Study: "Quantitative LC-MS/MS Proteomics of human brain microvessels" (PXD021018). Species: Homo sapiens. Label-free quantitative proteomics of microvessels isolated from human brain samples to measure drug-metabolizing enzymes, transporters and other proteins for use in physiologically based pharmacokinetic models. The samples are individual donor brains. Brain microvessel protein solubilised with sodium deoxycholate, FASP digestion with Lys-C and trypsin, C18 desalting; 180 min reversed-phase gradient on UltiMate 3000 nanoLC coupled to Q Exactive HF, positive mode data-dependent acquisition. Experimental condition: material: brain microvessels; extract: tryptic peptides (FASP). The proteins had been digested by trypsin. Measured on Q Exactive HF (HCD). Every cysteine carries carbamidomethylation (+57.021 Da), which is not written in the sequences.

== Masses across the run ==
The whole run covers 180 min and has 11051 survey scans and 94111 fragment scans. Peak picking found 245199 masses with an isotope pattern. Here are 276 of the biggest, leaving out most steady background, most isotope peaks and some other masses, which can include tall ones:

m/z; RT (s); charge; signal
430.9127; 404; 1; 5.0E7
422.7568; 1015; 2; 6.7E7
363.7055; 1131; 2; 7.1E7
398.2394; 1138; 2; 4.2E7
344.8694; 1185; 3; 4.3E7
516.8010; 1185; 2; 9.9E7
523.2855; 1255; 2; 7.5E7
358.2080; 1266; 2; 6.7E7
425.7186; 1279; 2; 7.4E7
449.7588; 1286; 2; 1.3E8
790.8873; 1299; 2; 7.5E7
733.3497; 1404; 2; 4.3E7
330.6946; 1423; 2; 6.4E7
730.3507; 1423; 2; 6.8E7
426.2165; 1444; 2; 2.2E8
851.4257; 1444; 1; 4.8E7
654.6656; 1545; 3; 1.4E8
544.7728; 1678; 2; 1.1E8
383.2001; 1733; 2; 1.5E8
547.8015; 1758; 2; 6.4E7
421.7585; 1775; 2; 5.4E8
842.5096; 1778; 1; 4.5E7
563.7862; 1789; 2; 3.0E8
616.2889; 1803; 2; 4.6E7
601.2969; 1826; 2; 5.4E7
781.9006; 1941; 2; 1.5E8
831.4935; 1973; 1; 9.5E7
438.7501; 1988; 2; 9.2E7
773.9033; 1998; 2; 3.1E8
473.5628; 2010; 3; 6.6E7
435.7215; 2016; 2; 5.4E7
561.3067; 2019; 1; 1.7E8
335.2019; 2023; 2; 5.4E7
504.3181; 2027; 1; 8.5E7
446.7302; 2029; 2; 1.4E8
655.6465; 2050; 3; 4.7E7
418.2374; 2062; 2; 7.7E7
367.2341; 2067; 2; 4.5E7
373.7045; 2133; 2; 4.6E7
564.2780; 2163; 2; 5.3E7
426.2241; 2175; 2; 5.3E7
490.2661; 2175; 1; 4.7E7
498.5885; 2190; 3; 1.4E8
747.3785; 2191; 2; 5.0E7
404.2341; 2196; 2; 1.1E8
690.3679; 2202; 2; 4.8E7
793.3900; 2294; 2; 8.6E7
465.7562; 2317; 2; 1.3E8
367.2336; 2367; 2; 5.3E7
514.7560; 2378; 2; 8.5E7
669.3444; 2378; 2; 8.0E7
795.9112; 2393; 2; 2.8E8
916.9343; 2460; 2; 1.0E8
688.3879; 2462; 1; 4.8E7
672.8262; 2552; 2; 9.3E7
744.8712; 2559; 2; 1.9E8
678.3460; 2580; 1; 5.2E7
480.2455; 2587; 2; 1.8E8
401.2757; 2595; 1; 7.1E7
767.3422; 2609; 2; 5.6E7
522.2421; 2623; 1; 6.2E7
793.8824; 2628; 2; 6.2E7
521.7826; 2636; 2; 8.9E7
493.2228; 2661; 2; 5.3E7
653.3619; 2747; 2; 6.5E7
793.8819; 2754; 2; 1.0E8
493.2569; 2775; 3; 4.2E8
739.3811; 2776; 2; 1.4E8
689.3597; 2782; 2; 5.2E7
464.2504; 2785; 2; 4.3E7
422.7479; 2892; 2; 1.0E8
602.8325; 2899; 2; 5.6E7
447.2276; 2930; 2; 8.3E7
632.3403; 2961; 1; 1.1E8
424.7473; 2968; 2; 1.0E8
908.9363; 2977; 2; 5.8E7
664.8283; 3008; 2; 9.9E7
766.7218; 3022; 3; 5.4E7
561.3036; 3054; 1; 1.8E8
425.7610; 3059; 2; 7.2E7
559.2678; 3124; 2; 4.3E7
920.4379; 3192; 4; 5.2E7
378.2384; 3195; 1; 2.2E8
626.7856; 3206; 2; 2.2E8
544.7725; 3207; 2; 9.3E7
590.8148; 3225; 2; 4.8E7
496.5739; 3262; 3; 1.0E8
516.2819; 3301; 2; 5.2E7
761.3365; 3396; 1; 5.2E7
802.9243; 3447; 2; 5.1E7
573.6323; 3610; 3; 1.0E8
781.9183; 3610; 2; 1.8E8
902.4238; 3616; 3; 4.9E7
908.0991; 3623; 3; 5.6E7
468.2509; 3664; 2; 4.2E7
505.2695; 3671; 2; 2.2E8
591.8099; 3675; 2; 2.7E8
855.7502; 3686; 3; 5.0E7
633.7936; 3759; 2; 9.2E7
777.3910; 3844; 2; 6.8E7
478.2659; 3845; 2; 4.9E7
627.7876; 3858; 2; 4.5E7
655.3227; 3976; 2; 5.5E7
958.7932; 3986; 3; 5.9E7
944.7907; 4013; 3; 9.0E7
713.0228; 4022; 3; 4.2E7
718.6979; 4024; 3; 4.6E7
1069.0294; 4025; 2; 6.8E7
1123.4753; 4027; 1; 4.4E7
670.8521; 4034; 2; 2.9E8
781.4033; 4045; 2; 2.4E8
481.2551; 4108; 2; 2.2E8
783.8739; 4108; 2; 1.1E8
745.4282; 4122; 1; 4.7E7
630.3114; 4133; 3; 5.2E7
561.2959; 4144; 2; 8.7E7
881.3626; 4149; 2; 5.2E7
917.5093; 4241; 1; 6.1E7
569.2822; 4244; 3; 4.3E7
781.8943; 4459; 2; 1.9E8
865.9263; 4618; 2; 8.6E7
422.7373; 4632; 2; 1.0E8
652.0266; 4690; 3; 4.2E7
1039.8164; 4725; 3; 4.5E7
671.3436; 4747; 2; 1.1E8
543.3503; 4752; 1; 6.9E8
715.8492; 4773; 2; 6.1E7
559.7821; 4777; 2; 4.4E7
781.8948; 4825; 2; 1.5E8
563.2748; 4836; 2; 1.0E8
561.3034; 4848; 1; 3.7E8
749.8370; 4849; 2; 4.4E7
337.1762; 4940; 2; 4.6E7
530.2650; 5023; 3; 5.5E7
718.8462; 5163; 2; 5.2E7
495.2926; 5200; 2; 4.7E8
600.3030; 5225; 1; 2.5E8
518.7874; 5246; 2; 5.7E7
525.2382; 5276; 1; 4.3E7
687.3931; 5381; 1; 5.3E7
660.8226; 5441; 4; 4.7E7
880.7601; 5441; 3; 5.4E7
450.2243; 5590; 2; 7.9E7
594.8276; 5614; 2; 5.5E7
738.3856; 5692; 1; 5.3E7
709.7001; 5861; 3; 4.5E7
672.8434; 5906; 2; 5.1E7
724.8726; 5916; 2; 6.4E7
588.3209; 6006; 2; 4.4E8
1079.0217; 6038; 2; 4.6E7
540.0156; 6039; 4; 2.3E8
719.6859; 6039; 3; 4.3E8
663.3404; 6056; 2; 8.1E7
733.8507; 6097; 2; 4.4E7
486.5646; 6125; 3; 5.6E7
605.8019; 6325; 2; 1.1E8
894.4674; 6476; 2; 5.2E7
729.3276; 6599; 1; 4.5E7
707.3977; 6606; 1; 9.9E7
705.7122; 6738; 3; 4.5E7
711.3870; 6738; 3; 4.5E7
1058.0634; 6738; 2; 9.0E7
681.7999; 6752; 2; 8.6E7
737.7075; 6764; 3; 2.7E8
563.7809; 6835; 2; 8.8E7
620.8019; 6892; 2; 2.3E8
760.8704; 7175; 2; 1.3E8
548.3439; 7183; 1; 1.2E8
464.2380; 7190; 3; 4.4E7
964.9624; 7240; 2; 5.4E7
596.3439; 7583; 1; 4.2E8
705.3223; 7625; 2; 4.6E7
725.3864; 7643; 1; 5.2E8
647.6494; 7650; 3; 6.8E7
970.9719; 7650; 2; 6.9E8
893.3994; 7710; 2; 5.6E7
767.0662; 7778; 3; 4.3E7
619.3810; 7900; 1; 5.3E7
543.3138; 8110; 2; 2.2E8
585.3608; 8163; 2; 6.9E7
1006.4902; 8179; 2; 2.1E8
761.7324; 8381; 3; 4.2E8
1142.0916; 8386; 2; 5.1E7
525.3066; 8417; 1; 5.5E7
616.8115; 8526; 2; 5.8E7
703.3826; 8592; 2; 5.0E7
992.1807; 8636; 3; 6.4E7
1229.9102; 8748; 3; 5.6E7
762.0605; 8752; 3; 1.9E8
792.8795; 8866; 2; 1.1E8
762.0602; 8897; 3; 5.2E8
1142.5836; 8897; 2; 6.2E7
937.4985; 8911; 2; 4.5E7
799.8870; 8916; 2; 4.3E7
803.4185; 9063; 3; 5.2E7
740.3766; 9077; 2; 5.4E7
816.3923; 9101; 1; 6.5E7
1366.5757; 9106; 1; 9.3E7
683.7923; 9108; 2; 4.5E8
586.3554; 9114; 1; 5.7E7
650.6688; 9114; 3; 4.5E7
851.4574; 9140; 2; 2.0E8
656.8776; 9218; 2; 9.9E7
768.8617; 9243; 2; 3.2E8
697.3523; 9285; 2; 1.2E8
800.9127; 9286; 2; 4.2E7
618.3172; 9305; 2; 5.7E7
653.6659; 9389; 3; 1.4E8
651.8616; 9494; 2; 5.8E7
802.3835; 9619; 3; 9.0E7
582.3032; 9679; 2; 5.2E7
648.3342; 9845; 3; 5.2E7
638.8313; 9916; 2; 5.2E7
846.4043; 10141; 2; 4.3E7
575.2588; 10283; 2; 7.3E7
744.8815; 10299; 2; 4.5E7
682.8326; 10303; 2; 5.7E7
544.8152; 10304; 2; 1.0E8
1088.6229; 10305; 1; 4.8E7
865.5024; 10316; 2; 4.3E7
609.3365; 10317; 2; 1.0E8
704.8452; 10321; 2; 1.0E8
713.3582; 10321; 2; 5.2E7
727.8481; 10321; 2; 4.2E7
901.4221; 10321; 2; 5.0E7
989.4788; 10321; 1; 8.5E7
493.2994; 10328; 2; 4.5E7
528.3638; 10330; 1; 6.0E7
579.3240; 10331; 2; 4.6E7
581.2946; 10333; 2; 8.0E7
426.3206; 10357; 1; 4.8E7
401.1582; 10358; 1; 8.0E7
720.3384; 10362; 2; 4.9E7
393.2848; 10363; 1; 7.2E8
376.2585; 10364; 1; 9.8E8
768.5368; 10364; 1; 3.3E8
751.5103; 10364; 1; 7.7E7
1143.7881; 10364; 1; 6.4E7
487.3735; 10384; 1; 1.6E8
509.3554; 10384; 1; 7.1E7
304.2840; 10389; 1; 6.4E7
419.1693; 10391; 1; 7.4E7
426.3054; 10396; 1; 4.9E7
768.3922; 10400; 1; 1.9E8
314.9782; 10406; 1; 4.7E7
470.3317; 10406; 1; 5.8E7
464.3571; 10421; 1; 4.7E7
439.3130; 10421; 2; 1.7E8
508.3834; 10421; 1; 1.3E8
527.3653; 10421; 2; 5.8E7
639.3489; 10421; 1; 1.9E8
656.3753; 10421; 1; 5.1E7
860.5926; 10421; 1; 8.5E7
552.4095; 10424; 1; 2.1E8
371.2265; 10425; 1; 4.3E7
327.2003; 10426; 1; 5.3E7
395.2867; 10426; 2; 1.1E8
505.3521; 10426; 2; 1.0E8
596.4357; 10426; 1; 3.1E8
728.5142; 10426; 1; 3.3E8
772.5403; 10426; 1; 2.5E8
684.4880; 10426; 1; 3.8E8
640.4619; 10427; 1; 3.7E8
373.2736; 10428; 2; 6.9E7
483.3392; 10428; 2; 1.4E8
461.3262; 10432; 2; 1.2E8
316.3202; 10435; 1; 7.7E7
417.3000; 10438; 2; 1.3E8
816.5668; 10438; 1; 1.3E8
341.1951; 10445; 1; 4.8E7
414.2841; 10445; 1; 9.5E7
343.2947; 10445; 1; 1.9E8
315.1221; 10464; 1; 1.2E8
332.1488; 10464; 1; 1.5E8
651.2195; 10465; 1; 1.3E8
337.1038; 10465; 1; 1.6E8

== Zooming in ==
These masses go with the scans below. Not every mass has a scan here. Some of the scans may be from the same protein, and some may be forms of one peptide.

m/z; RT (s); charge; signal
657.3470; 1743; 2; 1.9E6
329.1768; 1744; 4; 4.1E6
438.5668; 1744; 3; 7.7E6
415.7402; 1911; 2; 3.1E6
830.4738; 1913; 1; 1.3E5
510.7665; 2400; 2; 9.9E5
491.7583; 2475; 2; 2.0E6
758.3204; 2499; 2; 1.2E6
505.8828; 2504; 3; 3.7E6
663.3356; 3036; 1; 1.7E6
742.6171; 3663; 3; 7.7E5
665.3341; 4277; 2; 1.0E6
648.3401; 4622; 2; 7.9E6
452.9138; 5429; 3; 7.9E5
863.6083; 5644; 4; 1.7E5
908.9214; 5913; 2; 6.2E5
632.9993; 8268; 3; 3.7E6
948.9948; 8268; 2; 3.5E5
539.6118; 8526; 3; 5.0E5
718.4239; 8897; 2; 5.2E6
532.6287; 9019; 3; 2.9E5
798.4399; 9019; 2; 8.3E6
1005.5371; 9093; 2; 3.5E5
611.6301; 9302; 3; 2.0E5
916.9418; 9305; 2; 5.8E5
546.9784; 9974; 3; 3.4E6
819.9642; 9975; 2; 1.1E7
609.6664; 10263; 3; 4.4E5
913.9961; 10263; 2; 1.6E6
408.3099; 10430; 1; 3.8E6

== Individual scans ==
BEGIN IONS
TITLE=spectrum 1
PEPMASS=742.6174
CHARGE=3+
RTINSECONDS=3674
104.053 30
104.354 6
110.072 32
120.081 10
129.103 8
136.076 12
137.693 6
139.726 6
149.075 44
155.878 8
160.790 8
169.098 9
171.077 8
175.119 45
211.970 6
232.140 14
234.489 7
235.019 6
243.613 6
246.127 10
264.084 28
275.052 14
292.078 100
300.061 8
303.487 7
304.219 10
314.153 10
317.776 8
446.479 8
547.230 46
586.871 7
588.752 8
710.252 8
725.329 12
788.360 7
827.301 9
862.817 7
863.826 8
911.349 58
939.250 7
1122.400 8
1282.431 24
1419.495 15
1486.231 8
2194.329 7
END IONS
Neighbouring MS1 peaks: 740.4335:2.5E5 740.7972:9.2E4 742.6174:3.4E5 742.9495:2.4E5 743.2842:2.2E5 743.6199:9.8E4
Top hit: MCIPASFHCDEESDCPDR
Match confidence: 99%
Competing matches: -
From: Basement membrane-specific heparan sulfate proteoglycan core protein (HSPG2, P98160)
Peak identities: 175.119 y1; 547.230 y4; 1122.400 y9; 1282.431 y10; 1419.495 y11; 710.252 y11(2+); 827.301 y13(2+); 862.817 y14(2+); 911.349 y15(2+); 292.078 b2; 264.084 a2; 169.098 internal-PA; 104.053 M immonium; 110.072 H immonium; 120.081 F immonium

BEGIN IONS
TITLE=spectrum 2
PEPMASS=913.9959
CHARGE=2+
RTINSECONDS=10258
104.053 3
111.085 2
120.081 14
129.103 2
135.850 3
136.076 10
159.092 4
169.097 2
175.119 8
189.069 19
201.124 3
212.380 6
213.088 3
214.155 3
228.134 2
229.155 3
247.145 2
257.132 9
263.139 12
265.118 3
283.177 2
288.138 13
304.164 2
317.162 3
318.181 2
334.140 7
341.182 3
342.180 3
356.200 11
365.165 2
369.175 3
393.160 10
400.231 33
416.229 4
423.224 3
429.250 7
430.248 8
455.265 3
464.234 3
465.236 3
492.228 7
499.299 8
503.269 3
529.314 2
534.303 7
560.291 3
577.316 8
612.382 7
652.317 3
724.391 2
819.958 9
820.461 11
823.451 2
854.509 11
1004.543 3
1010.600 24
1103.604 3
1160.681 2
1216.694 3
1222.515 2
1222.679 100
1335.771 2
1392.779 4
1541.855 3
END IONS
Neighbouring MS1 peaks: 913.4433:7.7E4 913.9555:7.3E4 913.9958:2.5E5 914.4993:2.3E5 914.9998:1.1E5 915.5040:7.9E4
Top hit: GMVFGIPDGVLELVPQR
Match confidence: 99%
Competing matches: -
From: Basement membrane-specific heparan sulfate proteoglycan core protein (HSPG2, P98160)
Peak identities: 175.119 y1; 400.231 y3; 499.299 y4; 612.382 y5; 854.509 y7; 1010.600 y9; 1222.679 y11; 1335.771 y12; 1392.779 y13; 819.958 y15(2+); 189.069 b2; 288.138 b3; 492.228 b5; 464.234 a5; 213.088 internal-PD; 247.145 internal-VF; 304.164 internal-VFG; 318.181 internal-FGI; 369.175 internal-PDGV; 104.053 M immonium; 120.081 F immonium; 820.461 y15(2+) 13C

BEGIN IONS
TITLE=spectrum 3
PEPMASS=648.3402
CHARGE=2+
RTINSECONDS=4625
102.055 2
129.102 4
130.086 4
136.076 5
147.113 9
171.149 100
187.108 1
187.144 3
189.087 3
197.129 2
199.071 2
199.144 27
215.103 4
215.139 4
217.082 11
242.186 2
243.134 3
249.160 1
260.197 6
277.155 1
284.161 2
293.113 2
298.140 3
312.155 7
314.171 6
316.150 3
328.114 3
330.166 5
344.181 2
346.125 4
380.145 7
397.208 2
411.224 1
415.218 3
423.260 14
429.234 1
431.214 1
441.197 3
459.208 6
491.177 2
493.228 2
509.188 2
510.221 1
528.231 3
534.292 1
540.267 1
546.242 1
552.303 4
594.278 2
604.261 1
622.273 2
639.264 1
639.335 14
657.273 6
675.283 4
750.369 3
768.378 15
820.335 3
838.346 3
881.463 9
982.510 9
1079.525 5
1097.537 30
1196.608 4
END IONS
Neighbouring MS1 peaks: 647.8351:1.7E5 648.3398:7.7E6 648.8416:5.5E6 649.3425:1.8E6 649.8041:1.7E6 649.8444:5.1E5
Top hit: VVDTLESEYLK
Match confidence: 99%
Competing matches: -
From: Basement membrane-specific heparan sulfate proteoglycan core protein (HSPG2, P98160)
Peak identities: 147.113 y1; 260.197 y2; 423.260 y3; 552.303 y4; 639.335 y5; 768.378 y6; 881.463 y7; 982.510 y8; 1097.537 y9; 1196.608 y10; 199.144 b2; 314.171 b3; 415.218 b4; 129.102 y1-H2O; 130.086 y1-NH3; 242.186 y2-H2O; 534.292 y4-H2O; 750.369 y6-H2O; 1079.525 y9-H2O; 540.267 y9-H2O(2+); 397.208 b4-H2O; 171.149 a2; 187.108 internal-VD-CO; 187.144 internal-TL-CO; 189.087 internal-DT-CO; 197.129 internal-TL-H2O; 199.071 internal-DT-H2O; 215.103 internal-VD; 215.139 internal-TL; 217.082 internal-DT; 243.134 internal-LE; 249.160 internal-YL-CO; 277.155 internal-YL; 293.113 internal-EY; 298.140 internal-VDT-H2O; 312.155 internal-DTL-H2O; 316.150 internal-VDT; 328.114 internal-ESE-H2O; 330.166 internal-DTL; 344.181 internal-TLE; 346.125 internal-ESE; 380.145 internal-SEY; 429.234 internal-VDTL; 431.214 internal-TLES; 459.208 internal-DTLE; 493.228 internal-SEYL; 509.188 internal-ESEY; 102.055 E immonium; 136.076 Y immonium

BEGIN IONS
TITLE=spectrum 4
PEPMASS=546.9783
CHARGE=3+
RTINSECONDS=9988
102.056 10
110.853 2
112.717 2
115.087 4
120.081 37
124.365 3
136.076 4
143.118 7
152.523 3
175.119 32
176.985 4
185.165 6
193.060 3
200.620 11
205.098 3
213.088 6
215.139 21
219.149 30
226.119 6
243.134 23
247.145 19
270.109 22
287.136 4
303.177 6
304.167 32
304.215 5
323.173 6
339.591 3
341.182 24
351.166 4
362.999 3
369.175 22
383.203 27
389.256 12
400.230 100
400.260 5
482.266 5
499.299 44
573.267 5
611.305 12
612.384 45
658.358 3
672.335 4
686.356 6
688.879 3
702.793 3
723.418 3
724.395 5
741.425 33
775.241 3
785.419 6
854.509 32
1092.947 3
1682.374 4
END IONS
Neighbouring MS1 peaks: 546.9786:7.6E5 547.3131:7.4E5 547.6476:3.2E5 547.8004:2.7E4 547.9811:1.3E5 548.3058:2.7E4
Compared with scan 2, this peptide measures about 188.06 Da lighter. Shared peaks include scan 2's y1, y3, y4, y5 and y7. Shifted by that mass: scan 2's b5 to 304.167 (b3 here).
Top hit: VFGIPDGVLELVPQR
Match confidence: 99%
Competing matches: -
From: Basement membrane-specific heparan sulfate proteoglycan core protein (HSPG2, P98160)
Peak identities: 175.119 y1; 303.177 y2; 400.230 y3; 200.620 y3(2+); 499.299 y4; 612.384 y5; 741.425 y6; 854.509 y7; 247.145 b2; 304.167 b3; 686.356 b7; 785.419 b8; 383.203 y3-NH3; 723.418 y6-H2O; 724.395 y6-NH3; 219.149 a2; 658.358 a7; 205.098 internal-FG; 213.088 internal-PD; 215.139 internal-LE-CO; 226.119 internal-PQ; 243.134 internal-LE; 270.109 internal-PDG; 369.175 internal-PDGV; 611.305 internal-PDGVLE; 102.056 E immonium; 120.081 F immonium

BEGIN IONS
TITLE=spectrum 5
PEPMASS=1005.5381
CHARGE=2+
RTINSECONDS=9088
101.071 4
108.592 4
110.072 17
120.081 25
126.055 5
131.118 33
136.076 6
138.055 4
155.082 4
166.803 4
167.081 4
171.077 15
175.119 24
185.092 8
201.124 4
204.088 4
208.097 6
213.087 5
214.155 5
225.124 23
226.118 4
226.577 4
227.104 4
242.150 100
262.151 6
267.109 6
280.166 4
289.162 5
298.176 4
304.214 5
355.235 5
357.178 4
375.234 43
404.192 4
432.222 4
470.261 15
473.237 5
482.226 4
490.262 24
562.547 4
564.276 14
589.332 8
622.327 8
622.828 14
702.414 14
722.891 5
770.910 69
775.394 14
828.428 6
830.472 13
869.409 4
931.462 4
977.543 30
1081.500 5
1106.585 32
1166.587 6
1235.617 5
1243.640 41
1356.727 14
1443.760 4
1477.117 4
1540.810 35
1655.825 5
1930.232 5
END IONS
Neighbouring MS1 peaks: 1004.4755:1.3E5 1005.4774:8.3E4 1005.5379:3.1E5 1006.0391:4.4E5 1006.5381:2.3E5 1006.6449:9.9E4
Top hit: LQIDPSLHEFQLVDLSR
Match confidence: 99%
Competing matches: -
From: Basement membrane-specific heparan sulfate proteoglycan core protein (HSPG2, P98160)
Peak identities: 175.119 y1; 262.151 y2; 375.234 y3; 490.262 y4; 589.332 y5; 702.414 y6; 830.472 y7; 977.543 y8; 1106.585 y9; 1243.640 y10; 622.327 y10(2+); 1356.727 y11; 1443.760 y12; 1540.810 y13; 770.910 y13(2+); 828.428 y14(2+); 242.150 b2; 355.235 b3; 470.261 b4; 473.237 y4-NH3; 225.124 b2-NH3; 214.155 a2; 167.081 internal-PS-H2O; 185.092 internal-PS; 201.124 internal-SL; 213.087 internal-DP; 267.109 internal-HE; 280.166 internal-PSL-H2O; 298.176 internal-PSL; 357.178 internal-QID; 564.276 internal-PSLHE; 101.071 Q immonium; 110.072 H immonium; 120.081 F immonium

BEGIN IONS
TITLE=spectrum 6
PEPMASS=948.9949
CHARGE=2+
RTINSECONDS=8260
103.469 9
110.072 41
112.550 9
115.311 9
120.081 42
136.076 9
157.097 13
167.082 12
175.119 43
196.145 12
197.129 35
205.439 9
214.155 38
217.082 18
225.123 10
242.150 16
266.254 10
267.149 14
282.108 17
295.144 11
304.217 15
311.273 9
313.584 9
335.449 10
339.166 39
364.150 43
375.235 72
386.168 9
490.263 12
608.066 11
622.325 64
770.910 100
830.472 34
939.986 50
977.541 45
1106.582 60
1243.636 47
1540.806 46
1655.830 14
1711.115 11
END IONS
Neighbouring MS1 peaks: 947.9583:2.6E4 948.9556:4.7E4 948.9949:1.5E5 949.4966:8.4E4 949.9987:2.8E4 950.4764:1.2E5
Relative to scan 5, the neutral mass is about 113.09 Da lighter. The peaks in common include scan 5's y4, y7, y8, y9, y10, y10(2+), y13 and y13(2+). Shifted by that mass: scan 5's b3 to 242.150 (b2 here).
Top hit: QIDPSLHEFQLVDLSR
Match confidence: 99%
Competing matches: -
From: Basement membrane-specific heparan sulfate proteoglycan core protein (HSPG2, P98160)
Peak identities: 175.119 y1; 375.235 y3; 490.263 y4; 830.472 y7; 977.541 y8; 1106.582 y9; 1243.636 y10; 622.325 y10(2+); 1540.806 y13; 770.910 y13(2+); 1655.830 y14; 242.150 b2; 225.123 b2-NH3; 339.166 b3-H2O; 214.155 a2; 939.986 parent-H2O(2+); 110.072 H immonium; 120.081 F immonium

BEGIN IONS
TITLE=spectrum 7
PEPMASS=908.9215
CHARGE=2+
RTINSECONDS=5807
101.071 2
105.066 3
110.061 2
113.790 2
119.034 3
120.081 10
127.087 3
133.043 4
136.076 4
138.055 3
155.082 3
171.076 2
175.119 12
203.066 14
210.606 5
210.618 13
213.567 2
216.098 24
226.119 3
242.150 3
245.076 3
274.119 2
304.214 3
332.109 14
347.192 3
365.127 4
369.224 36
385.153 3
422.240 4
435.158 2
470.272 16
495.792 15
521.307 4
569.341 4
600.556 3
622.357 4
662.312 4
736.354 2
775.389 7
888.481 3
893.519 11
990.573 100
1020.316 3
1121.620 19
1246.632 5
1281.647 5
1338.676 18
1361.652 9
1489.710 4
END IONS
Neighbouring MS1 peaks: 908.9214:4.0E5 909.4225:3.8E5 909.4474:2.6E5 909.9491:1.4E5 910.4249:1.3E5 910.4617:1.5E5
Top hit: SDEFGCMPPQVVTPPR
Match confidence: 99%
Competing matches: -
From: Basement membrane-specific heparan sulfate proteoglycan core protein (HSPG2, P98160)
Peak identities: 175.119 y1; 369.224 y3; 470.272 y4; 569.341 y5; 893.519 y8; 990.573 y9; 495.792 y9(2+); 1121.620 y10; 1281.647 y11; 1338.676 y12; 203.066 b2; 332.109 b3; 226.119 internal-PQ; 245.076 internal-DE; 365.127 internal-FGC; 422.240 internal-PPQV; 521.307 internal-PPQVV; 622.357 internal-PPQVVT; 101.071 Q immonium; 120.081 F immonium; 133.043 C(cam) immonium

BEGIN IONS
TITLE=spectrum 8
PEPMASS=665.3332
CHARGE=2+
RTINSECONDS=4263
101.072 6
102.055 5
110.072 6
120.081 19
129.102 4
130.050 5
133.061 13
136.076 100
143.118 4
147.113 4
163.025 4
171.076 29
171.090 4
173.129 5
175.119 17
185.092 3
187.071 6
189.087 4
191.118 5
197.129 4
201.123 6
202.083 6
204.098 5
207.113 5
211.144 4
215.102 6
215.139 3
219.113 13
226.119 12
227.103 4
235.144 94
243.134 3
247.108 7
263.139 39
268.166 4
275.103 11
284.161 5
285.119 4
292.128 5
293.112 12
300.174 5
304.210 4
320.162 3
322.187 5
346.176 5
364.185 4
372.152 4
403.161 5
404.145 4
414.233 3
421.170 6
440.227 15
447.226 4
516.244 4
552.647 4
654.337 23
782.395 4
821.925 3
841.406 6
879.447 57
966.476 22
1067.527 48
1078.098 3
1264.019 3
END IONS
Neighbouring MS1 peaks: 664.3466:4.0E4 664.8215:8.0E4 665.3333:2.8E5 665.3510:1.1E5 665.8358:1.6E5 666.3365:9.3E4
Top hit: YVTSPQGFQFR
Match confidence: 99%
Competing matches: -
From: Basement membrane-specific heparan sulfate proteoglycan core protein (HSPG2, P98160)
Peak identities: 175.119 y1; 322.187 y2; 654.337 y5; 782.395 y6; 879.447 y7; 440.227 y7(2+); 966.476 y8; 1067.527 y9; 263.139 b2; 364.185 b3; 346.176 b3-H2O; 235.144 a2; 171.076 internal-TS-H2O; 173.129 internal-VT-CO; 185.092 internal-SP; 189.087 internal-TS; 201.123 internal-VT; 226.119 internal-PQ; 101.072 Q immonium; 120.081 F immonium; 136.076 Y immonium

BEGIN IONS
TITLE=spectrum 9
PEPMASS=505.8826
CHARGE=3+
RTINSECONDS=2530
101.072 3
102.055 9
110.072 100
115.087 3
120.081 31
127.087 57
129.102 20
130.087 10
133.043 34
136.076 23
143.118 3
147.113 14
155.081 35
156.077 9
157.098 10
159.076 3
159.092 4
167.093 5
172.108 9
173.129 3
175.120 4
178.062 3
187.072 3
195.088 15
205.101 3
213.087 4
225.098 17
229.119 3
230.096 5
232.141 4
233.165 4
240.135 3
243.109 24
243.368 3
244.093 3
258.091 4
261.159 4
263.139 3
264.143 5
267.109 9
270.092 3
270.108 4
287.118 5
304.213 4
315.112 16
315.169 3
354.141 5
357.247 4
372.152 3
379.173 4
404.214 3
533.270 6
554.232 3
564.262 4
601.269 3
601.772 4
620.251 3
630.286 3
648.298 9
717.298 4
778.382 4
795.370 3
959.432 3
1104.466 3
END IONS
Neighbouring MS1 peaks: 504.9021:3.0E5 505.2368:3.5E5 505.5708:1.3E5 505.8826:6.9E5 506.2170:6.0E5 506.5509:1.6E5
Top hit: GPCPDGHFYLEHS
Match confidence: 99%
Competing matches: -
From: Basement membrane-specific heparan sulfate proteoglycan core protein (HSPG2, P98160)
Peak identities: 243.109 y2; 372.152 y3; 648.298 y5; 795.370 y6; 1104.466 y9; 601.269 y10(2+); 155.081 b2; 315.112 b3; 225.098 y2-H2O; 354.141 y3-H2O; 630.286 y5-H2O; 127.087 a2; 287.118 a3; 167.093 internal-GH-CO; 195.088 internal-GH; 213.087 internal-PD; 230.096 internal-PC-CO; 258.091 internal-PC; 267.109 internal-EH; 270.108 internal-PDG; 554.232 internal-PDGHF; 717.298 internal-PDGHFY; 102.055 E immonium; 110.072 H immonium; 120.081 F immonium; 133.043 C(cam) immonium; 136.076 Y immonium; 601.772 y10(2+) 13C

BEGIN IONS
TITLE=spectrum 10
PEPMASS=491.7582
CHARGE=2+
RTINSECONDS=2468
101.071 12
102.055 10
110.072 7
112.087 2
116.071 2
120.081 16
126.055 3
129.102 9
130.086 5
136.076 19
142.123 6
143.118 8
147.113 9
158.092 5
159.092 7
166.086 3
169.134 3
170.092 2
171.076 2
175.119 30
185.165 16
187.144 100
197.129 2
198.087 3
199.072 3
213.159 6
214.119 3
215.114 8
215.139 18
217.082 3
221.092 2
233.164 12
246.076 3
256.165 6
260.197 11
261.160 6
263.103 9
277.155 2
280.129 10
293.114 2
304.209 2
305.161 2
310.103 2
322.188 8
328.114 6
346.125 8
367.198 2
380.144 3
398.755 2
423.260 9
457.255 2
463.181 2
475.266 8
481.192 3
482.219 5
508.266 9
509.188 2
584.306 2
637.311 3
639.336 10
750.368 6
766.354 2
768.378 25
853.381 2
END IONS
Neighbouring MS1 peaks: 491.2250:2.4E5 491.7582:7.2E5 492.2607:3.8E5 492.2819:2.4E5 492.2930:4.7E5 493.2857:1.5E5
Relative to scan 3, this peptide measures about 313.16 Da lighter. Shared peaks include scan 3's y1, y2, y3, y5 and y6.
Top hit: TLESEYLK
Match confidence: 99%
Competing matches: -
From: Basement membrane-specific heparan sulfate proteoglycan core protein (HSPG2, P98160)
Peak identities: 147.113 y1; 260.197 y2; 423.260 y3; 639.336 y5; 768.378 y6; 215.139 b2; 129.102 y1-H2O; 130.086 y1-NH3; 750.368 y6-H2O; 197.129 b2-H2O; 187.144 a2; 199.072 internal-ES-H2O; 217.082 internal-ES; 277.155 internal-YL; 293.114 internal-EY; 328.114 internal-ESE-H2O; 346.125 internal-ESE; 380.144 internal-SEY; 509.188 internal-ESEY; 102.055 E immonium; 136.076 Y immonium

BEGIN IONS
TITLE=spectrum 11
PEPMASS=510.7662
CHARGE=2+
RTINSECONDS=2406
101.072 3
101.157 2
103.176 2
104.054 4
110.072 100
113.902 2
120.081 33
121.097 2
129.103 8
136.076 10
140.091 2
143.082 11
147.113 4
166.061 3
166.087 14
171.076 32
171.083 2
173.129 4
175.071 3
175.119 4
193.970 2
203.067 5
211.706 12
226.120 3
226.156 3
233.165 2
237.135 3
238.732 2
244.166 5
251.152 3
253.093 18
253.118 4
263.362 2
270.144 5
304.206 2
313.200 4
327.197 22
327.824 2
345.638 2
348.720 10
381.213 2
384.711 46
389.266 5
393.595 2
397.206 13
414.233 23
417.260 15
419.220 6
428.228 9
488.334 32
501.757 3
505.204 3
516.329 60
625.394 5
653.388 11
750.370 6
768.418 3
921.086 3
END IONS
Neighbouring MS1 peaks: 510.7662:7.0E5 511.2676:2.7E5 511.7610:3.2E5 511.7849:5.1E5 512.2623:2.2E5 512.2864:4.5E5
Top hit: RFLVHDSF
Match confidence: 95%
Competing matches: -
From: Basement membrane-specific heparan sulfate proteoglycan core protein (HSPG2, P98160)
Peak identities: 166.087 y1; 253.118 y2; 505.204 y4; 417.260 b3; 516.329 b4; 653.388 b5; 327.197 b5(2+); 768.418 b6; 384.711 b6(2+); 428.228 b7(2+); 419.220 b7-H2O(2+); 389.266 a3; 488.334 a4; 625.394 a5; 501.757 parent-H2O(2+); 175.071 internal-DS-CO; 203.067 internal-DS; 237.135 internal-VH; 253.093 internal-HD; 110.072 H immonium; 120.081 F immonium

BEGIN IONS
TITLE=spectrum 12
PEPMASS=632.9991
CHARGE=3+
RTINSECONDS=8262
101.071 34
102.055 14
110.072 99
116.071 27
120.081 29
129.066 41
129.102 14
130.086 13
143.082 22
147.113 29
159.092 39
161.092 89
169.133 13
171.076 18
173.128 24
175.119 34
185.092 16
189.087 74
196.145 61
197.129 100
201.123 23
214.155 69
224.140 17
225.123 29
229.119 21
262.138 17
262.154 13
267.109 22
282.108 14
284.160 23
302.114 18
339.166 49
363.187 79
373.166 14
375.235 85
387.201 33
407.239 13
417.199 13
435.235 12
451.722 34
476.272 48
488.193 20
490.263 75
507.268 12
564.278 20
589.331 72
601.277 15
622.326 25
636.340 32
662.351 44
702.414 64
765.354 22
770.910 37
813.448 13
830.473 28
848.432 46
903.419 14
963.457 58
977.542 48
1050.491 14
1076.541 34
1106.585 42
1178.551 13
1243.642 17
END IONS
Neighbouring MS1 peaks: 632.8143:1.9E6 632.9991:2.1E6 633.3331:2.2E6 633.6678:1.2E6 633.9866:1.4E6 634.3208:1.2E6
Same neutral mass as scan 6, in a different charge state and at about the same time. The peaks in common include that scan's y3, y4, y7, y8, y9, y10, y10(2+) and y13(2+).
Top hit: QIDPSLHEFQLVDLSR
Match confidence: 99%
Competing matches: -
From: Basement membrane-specific heparan sulfate proteoglycan core protein (HSPG2, P98160)
Peak identities: 175.119 y1; 262.154 y2; 375.235 y3; 490.263 y4; 589.331 y5; 702.414 y6; 830.473 y7; 977.542 y8; 1106.585 y9; 1243.642 y10; 622.326 y10(2+); 770.910 y13(2+); 813.448 y7-NH3; 224.140 b2-H2O; 225.123 b2-NH3; 339.166 b3-H2O; 636.340 b6-H2O; 387.201 b7-H2O(2+); 903.419 b8-NH3; 451.722 b8-H2O(2+); 1050.491 b9-NH3; 1178.551 b10-NH3; 101.071 a1; 214.155 a2; 173.128 internal-SL-CO; 185.092 internal-PS; 201.123 internal-SL; 229.119 internal-ID; 267.109 internal-HE; 435.235 internal-PSLH; 564.278 internal-PSLHE; 102.055 E immonium; 110.072 H immonium; 120.081 F immonium

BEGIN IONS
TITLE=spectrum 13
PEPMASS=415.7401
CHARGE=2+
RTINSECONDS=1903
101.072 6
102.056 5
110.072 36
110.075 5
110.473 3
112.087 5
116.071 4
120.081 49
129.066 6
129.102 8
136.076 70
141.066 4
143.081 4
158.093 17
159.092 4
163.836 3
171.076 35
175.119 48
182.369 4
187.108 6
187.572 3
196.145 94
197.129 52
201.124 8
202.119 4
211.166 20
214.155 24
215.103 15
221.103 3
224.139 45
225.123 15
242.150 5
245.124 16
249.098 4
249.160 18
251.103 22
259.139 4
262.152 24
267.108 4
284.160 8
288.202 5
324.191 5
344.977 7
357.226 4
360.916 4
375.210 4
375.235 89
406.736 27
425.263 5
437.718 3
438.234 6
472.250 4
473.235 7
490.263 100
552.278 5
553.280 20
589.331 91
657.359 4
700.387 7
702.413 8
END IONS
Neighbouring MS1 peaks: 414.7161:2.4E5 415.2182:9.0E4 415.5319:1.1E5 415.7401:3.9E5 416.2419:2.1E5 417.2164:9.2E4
Against scan 6, this peptide measures about 1066.51 Da lighter. Recurring here: that scan's b2, y1, y3 and y4. Moved by the same mass: that scan's y14 to 589.331 (y5 here).
Top hit: QLVDLSR
Match confidence: 99%
Competing matches: -
From: Basement membrane-specific heparan sulfate proteoglycan core protein (HSPG2, P98160)
Peak identities: 175.119 y1; 262.152 y2; 375.235 y3; 490.263 y4; 589.331 y5; 702.413 y6; 242.150 b2; 158.093 y1-NH3; 245.124 y2-NH3; 357.226 y3-H2O; 472.250 y4-H2O; 473.235 y4-NH3; 224.139 b2-H2O; 225.123 b2-NH3; 324.191 b3-NH3; 438.234 b4-H2O; 101.072 a1; 214.155 a2; 406.736 parent-H2O(2+); 187.108 internal-VD-CO; 201.124 internal-LS; 215.103 internal-VD; 112.087 R-NH3 immonium

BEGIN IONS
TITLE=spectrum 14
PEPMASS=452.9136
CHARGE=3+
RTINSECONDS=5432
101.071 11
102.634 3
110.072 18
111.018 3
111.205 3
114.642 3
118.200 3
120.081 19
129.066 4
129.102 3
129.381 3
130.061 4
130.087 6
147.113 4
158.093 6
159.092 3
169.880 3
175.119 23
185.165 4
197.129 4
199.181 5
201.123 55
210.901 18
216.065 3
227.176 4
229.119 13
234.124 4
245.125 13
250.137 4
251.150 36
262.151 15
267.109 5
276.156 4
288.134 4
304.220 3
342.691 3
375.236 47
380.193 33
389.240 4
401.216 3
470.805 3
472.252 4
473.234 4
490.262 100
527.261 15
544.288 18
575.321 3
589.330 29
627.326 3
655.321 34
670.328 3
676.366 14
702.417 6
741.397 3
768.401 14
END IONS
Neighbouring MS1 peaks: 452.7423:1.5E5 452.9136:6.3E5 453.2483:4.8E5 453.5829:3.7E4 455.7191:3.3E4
Against scan 13, the neutral mass is about 526.25 Da heavier. The peaks in common include that scan's y1, y2, y3, y4, y5 and y6. Moved by the same mass: scan 13's b2 to 768.401 (b6 here).
Top hit: LHEFQLVDLSR
Match confidence: 99%
Competing matches: -
From: Basement membrane-specific heparan sulfate proteoglycan core protein (HSPG2, P98160)
Peak identities: 175.119 y1; 262.151 y2; 375.236 y3; 490.262 y4; 589.330 y5; 702.417 y6; 251.150 b2; 380.193 b3; 527.261 b4; 655.321 b5; 768.401 b6; 158.093 y1-NH3; 245.125 y2-NH3; 472.252 y4-H2O; 473.234 y4-NH3; 627.326 a5; 201.123 internal-LS; 229.119 internal-DL; 267.109 internal-HE; 101.071 Q immonium; 110.072 H immonium; 120.081 F immonium

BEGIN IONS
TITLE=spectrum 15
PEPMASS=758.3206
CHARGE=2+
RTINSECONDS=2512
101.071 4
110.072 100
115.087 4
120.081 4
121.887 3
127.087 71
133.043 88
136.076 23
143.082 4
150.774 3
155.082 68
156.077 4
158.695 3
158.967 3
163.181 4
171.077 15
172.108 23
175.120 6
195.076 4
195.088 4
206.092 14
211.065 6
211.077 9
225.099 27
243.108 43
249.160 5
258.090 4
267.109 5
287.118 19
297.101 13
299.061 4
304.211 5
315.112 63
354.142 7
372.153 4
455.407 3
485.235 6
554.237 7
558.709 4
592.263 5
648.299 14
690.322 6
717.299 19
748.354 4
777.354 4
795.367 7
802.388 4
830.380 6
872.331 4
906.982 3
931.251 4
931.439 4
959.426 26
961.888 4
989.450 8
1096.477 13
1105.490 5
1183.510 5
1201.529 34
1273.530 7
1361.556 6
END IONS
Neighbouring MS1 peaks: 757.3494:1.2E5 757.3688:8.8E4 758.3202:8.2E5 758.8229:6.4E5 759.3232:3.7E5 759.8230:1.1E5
Same neutral mass as scan 9, in a different charge state and at about the same time. Recurring here: that scan's b2, b3, y2, y3, y5 and y6.
Top hit: GPCPDGHFYLEHS
Match confidence: 99%
Competing matches: -
From: Basement membrane-specific heparan sulfate proteoglycan core protein (HSPG2, P98160)
Peak identities: 243.108 y2; 372.153 y3; 485.235 y4; 648.299 y5; 795.367 y6; 989.450 y8; 1201.529 y10; 1361.556 y11; 155.082 b2; 315.112 b3; 1273.530 b11; 225.099 y2-H2O; 354.142 y3-H2O; 777.354 y6-H2O; 1183.510 y10-H2O; 592.263 y10-H2O(2+); 297.101 b3-H2O; 127.087 a2; 287.118 a3; 195.088 internal-GH; 258.090 internal-PC; 267.109 internal-EH; 554.237 internal-PDGHF; 717.299 internal-PDGHFY; 110.072 H immonium; 120.081 F immonium; 133.043 C(cam) immonium; 136.076 Y immonium

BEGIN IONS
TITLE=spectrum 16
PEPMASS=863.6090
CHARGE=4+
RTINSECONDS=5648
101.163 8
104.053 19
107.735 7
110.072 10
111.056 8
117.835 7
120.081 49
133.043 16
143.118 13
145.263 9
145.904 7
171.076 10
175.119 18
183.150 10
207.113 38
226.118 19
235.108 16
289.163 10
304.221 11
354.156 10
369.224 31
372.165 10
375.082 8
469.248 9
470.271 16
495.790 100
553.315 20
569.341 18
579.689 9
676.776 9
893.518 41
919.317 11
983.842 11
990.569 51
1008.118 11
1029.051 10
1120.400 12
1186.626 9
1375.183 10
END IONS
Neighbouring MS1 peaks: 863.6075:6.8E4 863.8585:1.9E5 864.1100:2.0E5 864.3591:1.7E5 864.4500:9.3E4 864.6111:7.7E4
Compared with scan 7, this peptide measures about 1634.58 Da heavier. The peaks in common include scan 7's y1, y3, y4, y5, y8, y9 and y9(2+).
Top hit: SFHCDEESDCPDRSDEFGCMPPQVVTPPR
Match confidence: 90%
Competing matches: -
From: Basement membrane-specific heparan sulfate proteoglycan core protein (HSPG2, P98160)
Peak identities: 175.119 y1; 369.224 y3; 470.271 y4; 569.341 y5; 893.518 y8; 990.569 y9; 495.790 y9(2+); 235.108 b2; 372.165 b3; 919.317 b15(2+); 983.842 b16(2+); 354.156 b3-H2O; 207.113 a2; 226.118 internal-PQ; 104.053 M immonium; 110.072 H immonium; 120.081 F immonium; 133.043 C(cam) immonium

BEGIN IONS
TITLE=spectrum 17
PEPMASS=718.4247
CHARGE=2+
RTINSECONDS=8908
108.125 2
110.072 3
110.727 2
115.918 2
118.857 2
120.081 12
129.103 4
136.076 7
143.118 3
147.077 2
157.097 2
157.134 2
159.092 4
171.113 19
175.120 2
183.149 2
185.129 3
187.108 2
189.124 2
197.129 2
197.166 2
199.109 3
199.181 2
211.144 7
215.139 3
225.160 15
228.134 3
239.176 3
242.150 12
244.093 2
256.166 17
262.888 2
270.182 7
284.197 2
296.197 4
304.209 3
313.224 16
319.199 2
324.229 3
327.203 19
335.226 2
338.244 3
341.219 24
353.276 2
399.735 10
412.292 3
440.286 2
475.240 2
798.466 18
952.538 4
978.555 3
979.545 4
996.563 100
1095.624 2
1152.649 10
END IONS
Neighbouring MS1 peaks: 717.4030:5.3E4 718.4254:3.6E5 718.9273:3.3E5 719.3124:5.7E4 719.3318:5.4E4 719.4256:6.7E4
Top hit: VAIGVPTPIINWR
Match confidence: 99%
Competing matches: -
From: Basement membrane-specific heparan sulfate proteoglycan core protein (HSPG2, P98160)
Peak identities: 175.120 y1; 475.240 y3; 798.466 y6; 399.735 y6(2+); 996.563 y8; 1095.624 y9; 1152.649 y10; 171.113 b2; 284.197 b3; 341.219 b4; 440.286 b5; 978.555 y8-H2O; 979.545 y8-NH3; 143.118 a2; 313.224 a4; 412.292 a5; 129.103 internal-GV-CO; 157.097 internal-GV; 157.134 internal-AI-CO; 183.149 internal-PI-CO; 185.129 internal-AI; 197.129 internal-VP; 199.109 internal-PT; 211.144 internal-PI; 228.134 internal-IN; 242.150 internal-AIG; 270.182 internal-IGV; 324.229 internal-PII; 159.092 W immonium

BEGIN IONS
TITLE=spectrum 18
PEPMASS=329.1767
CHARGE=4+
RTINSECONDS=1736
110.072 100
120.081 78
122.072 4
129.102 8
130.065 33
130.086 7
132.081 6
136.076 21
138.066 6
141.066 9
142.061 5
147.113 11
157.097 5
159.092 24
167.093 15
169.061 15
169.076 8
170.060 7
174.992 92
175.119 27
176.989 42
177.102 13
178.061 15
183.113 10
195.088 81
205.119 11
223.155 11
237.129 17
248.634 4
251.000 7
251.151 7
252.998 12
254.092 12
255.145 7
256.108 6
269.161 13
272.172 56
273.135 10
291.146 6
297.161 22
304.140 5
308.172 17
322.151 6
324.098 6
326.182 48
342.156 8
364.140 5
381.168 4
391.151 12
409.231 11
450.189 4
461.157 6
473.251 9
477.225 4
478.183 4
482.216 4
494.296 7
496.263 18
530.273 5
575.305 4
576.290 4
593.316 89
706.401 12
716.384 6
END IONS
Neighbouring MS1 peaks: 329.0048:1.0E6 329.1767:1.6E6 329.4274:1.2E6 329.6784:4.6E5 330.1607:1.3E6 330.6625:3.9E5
Top hit: LNWGHIPSHPR
Match confidence: 99%
Competing matches: -
From: Basement membrane-specific heparan sulfate proteoglycan core protein (HSPG2, P98160)
Peak identities: 175.119 y1; 272.172 y2; 409.231 y3; 205.119 y3(2+); 496.263 y4; 248.634 y4(2+); 593.316 y5; 297.161 y5(2+); 706.401 y6; 255.145 y2-NH3; 575.305 y5-H2O; 576.290 y5-NH3; 304.140 internal-PSH-H2O; 308.172 internal-GHI; 322.151 internal-PSH; 381.168 internal-WGH; 110.072 H immonium; 159.092 W immonium

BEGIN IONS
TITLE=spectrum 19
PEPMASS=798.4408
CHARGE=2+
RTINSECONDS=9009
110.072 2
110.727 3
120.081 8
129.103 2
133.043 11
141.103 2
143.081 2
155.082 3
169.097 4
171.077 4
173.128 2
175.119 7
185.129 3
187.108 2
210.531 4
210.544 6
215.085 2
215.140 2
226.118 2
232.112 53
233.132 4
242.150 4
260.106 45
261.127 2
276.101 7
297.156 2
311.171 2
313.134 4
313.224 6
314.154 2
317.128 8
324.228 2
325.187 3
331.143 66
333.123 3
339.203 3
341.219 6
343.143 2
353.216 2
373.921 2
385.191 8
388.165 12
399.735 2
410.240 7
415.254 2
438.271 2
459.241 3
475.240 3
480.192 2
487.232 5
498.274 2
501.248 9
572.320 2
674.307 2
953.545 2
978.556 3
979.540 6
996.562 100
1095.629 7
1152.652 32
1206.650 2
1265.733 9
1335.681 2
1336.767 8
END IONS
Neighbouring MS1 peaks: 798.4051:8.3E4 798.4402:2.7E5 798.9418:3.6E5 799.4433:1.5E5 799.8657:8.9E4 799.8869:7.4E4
Against scan 17, this peptide measures about 160.03 Da heavier. Shared peaks include scan 17's y1, y3, y8, y9 and y10. Shifted by that mass: that scan's b2 to 331.143 (b3 here), b4 to 501.248 (b5 here).
Top hit: CVAIGVPTPIINWR
Match confidence: 99%
Competing matches: -
From: Basement membrane-specific heparan sulfate proteoglycan core protein (HSPG2, P98160)
Peak identities: 175.119 y1; 475.240 y3; 996.562 y8; 1095.629 y9; 1152.652 y10; 1265.733 y11; 1336.767 y12; 260.106 b2; 331.143 b3; 501.248 b5; 978.556 y8-H2O; 979.540 y8-NH3; 313.134 b3-H2O; 133.043 a1; 232.112 a2; 185.129 internal-AI; 242.150 internal-AIG; 324.228 internal-PII; 341.219 internal-IIN; 438.271 internal-PIIN

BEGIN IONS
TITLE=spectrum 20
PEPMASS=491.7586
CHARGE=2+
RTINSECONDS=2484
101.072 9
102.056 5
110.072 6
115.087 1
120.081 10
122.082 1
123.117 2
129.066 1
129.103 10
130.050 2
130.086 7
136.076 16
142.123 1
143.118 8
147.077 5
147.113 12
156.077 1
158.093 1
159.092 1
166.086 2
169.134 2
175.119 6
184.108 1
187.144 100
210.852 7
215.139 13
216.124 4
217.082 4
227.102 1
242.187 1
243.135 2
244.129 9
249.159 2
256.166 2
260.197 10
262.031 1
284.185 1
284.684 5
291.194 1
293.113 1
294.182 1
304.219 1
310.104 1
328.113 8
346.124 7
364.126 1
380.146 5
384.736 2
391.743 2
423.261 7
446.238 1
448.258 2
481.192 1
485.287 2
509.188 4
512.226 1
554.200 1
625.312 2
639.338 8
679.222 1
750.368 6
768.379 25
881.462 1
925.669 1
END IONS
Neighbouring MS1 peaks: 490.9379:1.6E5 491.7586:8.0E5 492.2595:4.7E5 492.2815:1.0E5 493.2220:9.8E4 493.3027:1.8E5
The same precursor as scan 10 and at about the same time. The peaks in common include scan 10's b2, y1, y2, y3, y5 and y6.
Top hit: TLESEYLK
Match confidence: 99%
Competing matches: -
From: Basement membrane-specific heparan sulfate proteoglycan core protein (HSPG2, P98160)
Peak identities: 147.113 y1; 260.197 y2; 423.261 y3; 639.338 y5; 768.379 y6; 881.462 y7; 215.139 b2; 129.103 y1-H2O; 130.086 y1-NH3; 242.187 y2-H2O; 750.368 y6-H2O; 187.144 a2; 217.082 internal-ES; 243.135 internal-LE; 293.113 internal-EY; 328.113 internal-ESE-H2O; 346.124 internal-ESE; 380.146 internal-SEY; 509.188 internal-ESEY; 102.056 E immonium; 136.076 Y immonium

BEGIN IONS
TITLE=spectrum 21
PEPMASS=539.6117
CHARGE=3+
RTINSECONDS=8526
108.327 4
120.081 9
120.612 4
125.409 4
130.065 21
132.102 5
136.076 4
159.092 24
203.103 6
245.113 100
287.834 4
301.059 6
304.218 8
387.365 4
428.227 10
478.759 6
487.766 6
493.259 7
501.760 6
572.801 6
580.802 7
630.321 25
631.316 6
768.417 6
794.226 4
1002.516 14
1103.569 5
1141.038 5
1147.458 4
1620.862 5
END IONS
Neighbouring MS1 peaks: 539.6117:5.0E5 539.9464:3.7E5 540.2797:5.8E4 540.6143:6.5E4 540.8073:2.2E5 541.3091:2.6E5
Top hit: RFLVHDSFWALPE
Match confidence: 85%
Competing matches: -
From: Basement membrane-specific heparan sulfate proteoglycan core protein (HSPG2, P98160)
Peak identities: 245.113 y2; 768.417 b6; 428.227 b7(2+); 1002.516 b8; 501.760 b8(2+); 630.321 b10(2+); 120.081 F immonium; 159.092 W immonium

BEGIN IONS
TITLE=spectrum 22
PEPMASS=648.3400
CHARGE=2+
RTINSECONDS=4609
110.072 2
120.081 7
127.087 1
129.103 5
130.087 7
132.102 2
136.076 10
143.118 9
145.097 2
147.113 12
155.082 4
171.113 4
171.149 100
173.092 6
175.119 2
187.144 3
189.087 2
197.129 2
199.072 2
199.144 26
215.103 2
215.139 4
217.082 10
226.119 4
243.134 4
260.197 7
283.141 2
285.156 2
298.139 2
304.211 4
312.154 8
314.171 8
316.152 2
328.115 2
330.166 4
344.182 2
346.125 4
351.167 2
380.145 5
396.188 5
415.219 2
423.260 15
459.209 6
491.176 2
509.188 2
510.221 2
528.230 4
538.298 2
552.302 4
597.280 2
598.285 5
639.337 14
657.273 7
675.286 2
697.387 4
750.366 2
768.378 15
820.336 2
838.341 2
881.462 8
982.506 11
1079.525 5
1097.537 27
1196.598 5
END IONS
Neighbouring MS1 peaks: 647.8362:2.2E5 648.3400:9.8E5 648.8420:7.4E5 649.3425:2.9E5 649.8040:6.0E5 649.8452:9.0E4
Same precursor as scan 3 and at about the same time. The peaks in common include scan 3's y3, y4, y5, y6, y7, y8, y9 and y10.
Top hit: VVDTLESEYLK
Match confidence: 99%
Competing matches: -
From: Basement membrane-specific heparan sulfate proteoglycan core protein (HSPG2, P98160)
Peak identities: 147.113 y1; 260.197 y2; 423.260 y3; 552.302 y4; 639.337 y5; 768.378 y6; 881.462 y7; 982.506 y8; 1097.537 y9; 1196.598 y10; 199.144 b2; 314.171 b3; 415.219 b4; 129.103 y1-H2O; 130.087 y1-NH3; 750.366 y6-H2O; 1079.525 y9-H2O; 171.149 a2; 187.144 internal-TL-CO; 189.087 internal-DT-CO; 197.129 internal-TL-H2O; 199.072 internal-DT-H2O; 215.103 internal-VD; 215.139 internal-TL; 217.082 internal-DT; 243.134 internal-LE; 298.139 internal-VDT-H2O; 312.154 internal-DTL-H2O; 316.152 internal-VDT; 328.115 internal-ESE-H2O; 330.166 internal-DTL; 344.182 internal-TLE; 346.125 internal-ESE; 380.145 internal-SEY; 459.209 internal-DTLE; 509.188 internal-ESEY; 136.076 Y immonium

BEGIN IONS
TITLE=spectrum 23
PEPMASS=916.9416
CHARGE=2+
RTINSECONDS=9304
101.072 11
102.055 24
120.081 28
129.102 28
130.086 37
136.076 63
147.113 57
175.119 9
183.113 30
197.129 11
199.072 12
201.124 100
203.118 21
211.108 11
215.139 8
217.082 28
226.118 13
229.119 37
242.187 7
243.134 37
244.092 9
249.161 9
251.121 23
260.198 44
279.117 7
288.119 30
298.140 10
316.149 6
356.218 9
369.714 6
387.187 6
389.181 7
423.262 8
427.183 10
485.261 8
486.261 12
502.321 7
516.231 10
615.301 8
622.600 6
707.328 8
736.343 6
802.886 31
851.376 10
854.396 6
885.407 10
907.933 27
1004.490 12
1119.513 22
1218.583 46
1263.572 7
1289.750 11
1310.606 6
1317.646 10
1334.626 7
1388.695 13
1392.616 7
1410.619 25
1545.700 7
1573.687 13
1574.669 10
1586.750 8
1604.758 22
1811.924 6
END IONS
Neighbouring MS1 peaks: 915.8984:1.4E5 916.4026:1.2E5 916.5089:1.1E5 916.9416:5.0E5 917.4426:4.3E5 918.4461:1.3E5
Compared with scan 3, the neutral mass is about 537.20 Da heavier. Shared peaks include scan 3's y1, y2 and y3.
Top hit: EVSEAVVDTLESEYLK, carrying a sodium ion in place of a proton (+21.982 Da) at an undetermined site
Match confidence: 90%
Competing matches: -
From: Basement membrane-specific heparan sulfate proteoglycan core protein (HSPG2, P98160)
Peak identities: 147.113 y1; 260.198 y2; 423.262 y3; 1004.490 y8; 1119.513 y9; 1218.583 y10; 1317.646 y11; 1388.695 y12; 1604.758 y14; 802.886 y14(2+); 229.119 b2; 316.149 b3; 516.231 b5; 615.301 b6; 1410.619 b13; 1573.687 b14; 129.102 y1-H2O; 130.086 y1-NH3; 242.187 y2-H2O; 1586.750 y14-H2O; 211.108 b2-H2O; 298.140 b3-H2O; 427.183 b4-H2O; 1263.572 b12-H2O; 1392.616 b13-H2O; 102.055 a1; 201.124 a2; 1545.700 a14; 907.933 parent-H2O(2+); 197.129 internal-TL-H2O; 199.072 internal-SE-H2O; 215.139 internal-TL; 217.082 internal-SE; 288.119 internal-SEA; 387.187 internal-VSEA; 136.076 Y immonium

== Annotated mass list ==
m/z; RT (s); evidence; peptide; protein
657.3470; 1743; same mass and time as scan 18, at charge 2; LNWGHIPSHPR; HSPG2
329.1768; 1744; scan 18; LNWGHIPSHPR; HSPG2
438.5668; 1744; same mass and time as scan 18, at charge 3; LNWGHIPSHPR; HSPG2
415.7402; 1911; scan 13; QLVDLSR; HSPG2
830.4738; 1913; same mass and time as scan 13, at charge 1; QLVDLSR; HSPG2
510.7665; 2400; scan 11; RFLVHDSF; HSPG2
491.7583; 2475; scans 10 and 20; TLESEYLK; HSPG2
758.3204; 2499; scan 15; GPCPDGHFYLEHS; HSPG2
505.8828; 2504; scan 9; GPCPDGHFYLEHS; HSPG2
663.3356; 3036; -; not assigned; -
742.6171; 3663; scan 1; MCIPASFHCDEESDCPDR; HSPG2
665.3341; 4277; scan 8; YVTSPQGFQFR; HSPG2
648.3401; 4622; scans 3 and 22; VVDTLESEYLK; HSPG2
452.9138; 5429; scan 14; LHEFQLVDLSR; HSPG2
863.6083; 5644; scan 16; SFHCDEESDCPDRSDEFGCMPPQVVTPPR; HSPG2
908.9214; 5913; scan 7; SDEFGCMPPQVVTPPR; HSPG2
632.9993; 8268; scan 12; QIDPSLHEFQLVDLSR; HSPG2
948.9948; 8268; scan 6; QIDPSLHEFQLVDLSR; HSPG2
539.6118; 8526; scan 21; RFLVHDSFWALPE; HSPG2
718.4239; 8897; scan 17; VAIGVPTPIINWR; HSPG2
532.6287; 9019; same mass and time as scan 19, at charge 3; CVAIGVPTPIINWR; HSPG2
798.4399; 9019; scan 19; CVAIGVPTPIINWR; HSPG2
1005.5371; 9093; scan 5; LQIDPSLHEFQLVDLSR; HSPG2
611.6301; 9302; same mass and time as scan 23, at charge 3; EVSEAVVDTLESEYLK plus a sodium ion in place of a proton (+21.982 Da), site not determined; HSPG2
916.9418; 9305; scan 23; EVSEAVVDTLESEYLK + a sodium ion in place of a proton (+21.982 Da) (site open); HSPG2
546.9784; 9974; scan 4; VFGIPDGVLELVPQR; HSPG2
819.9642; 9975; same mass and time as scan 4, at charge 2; VFGIPDGVLELVPQR; HSPG2
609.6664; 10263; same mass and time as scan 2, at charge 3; GMVFGIPDGVLELVPQR; HSPG2
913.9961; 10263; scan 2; GMVFGIPDGVLELVPQR; HSPG2
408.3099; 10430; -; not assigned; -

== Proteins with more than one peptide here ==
- Scans 1, 2, 3, 4, 5, 6, 7, 8, 9, 10, 11, 12, 13, 14, 15, 16, 17, 18, 19, 20, 21, 22 and 23: 19 peptides of Basement membrane-specific heparan sulfate proteoglycan core protein (HSPG2, P98160). These scans cover residues 110-125, 177-187, 380-413, 428-452, 486-515 and 571-600 of its 4391 residues.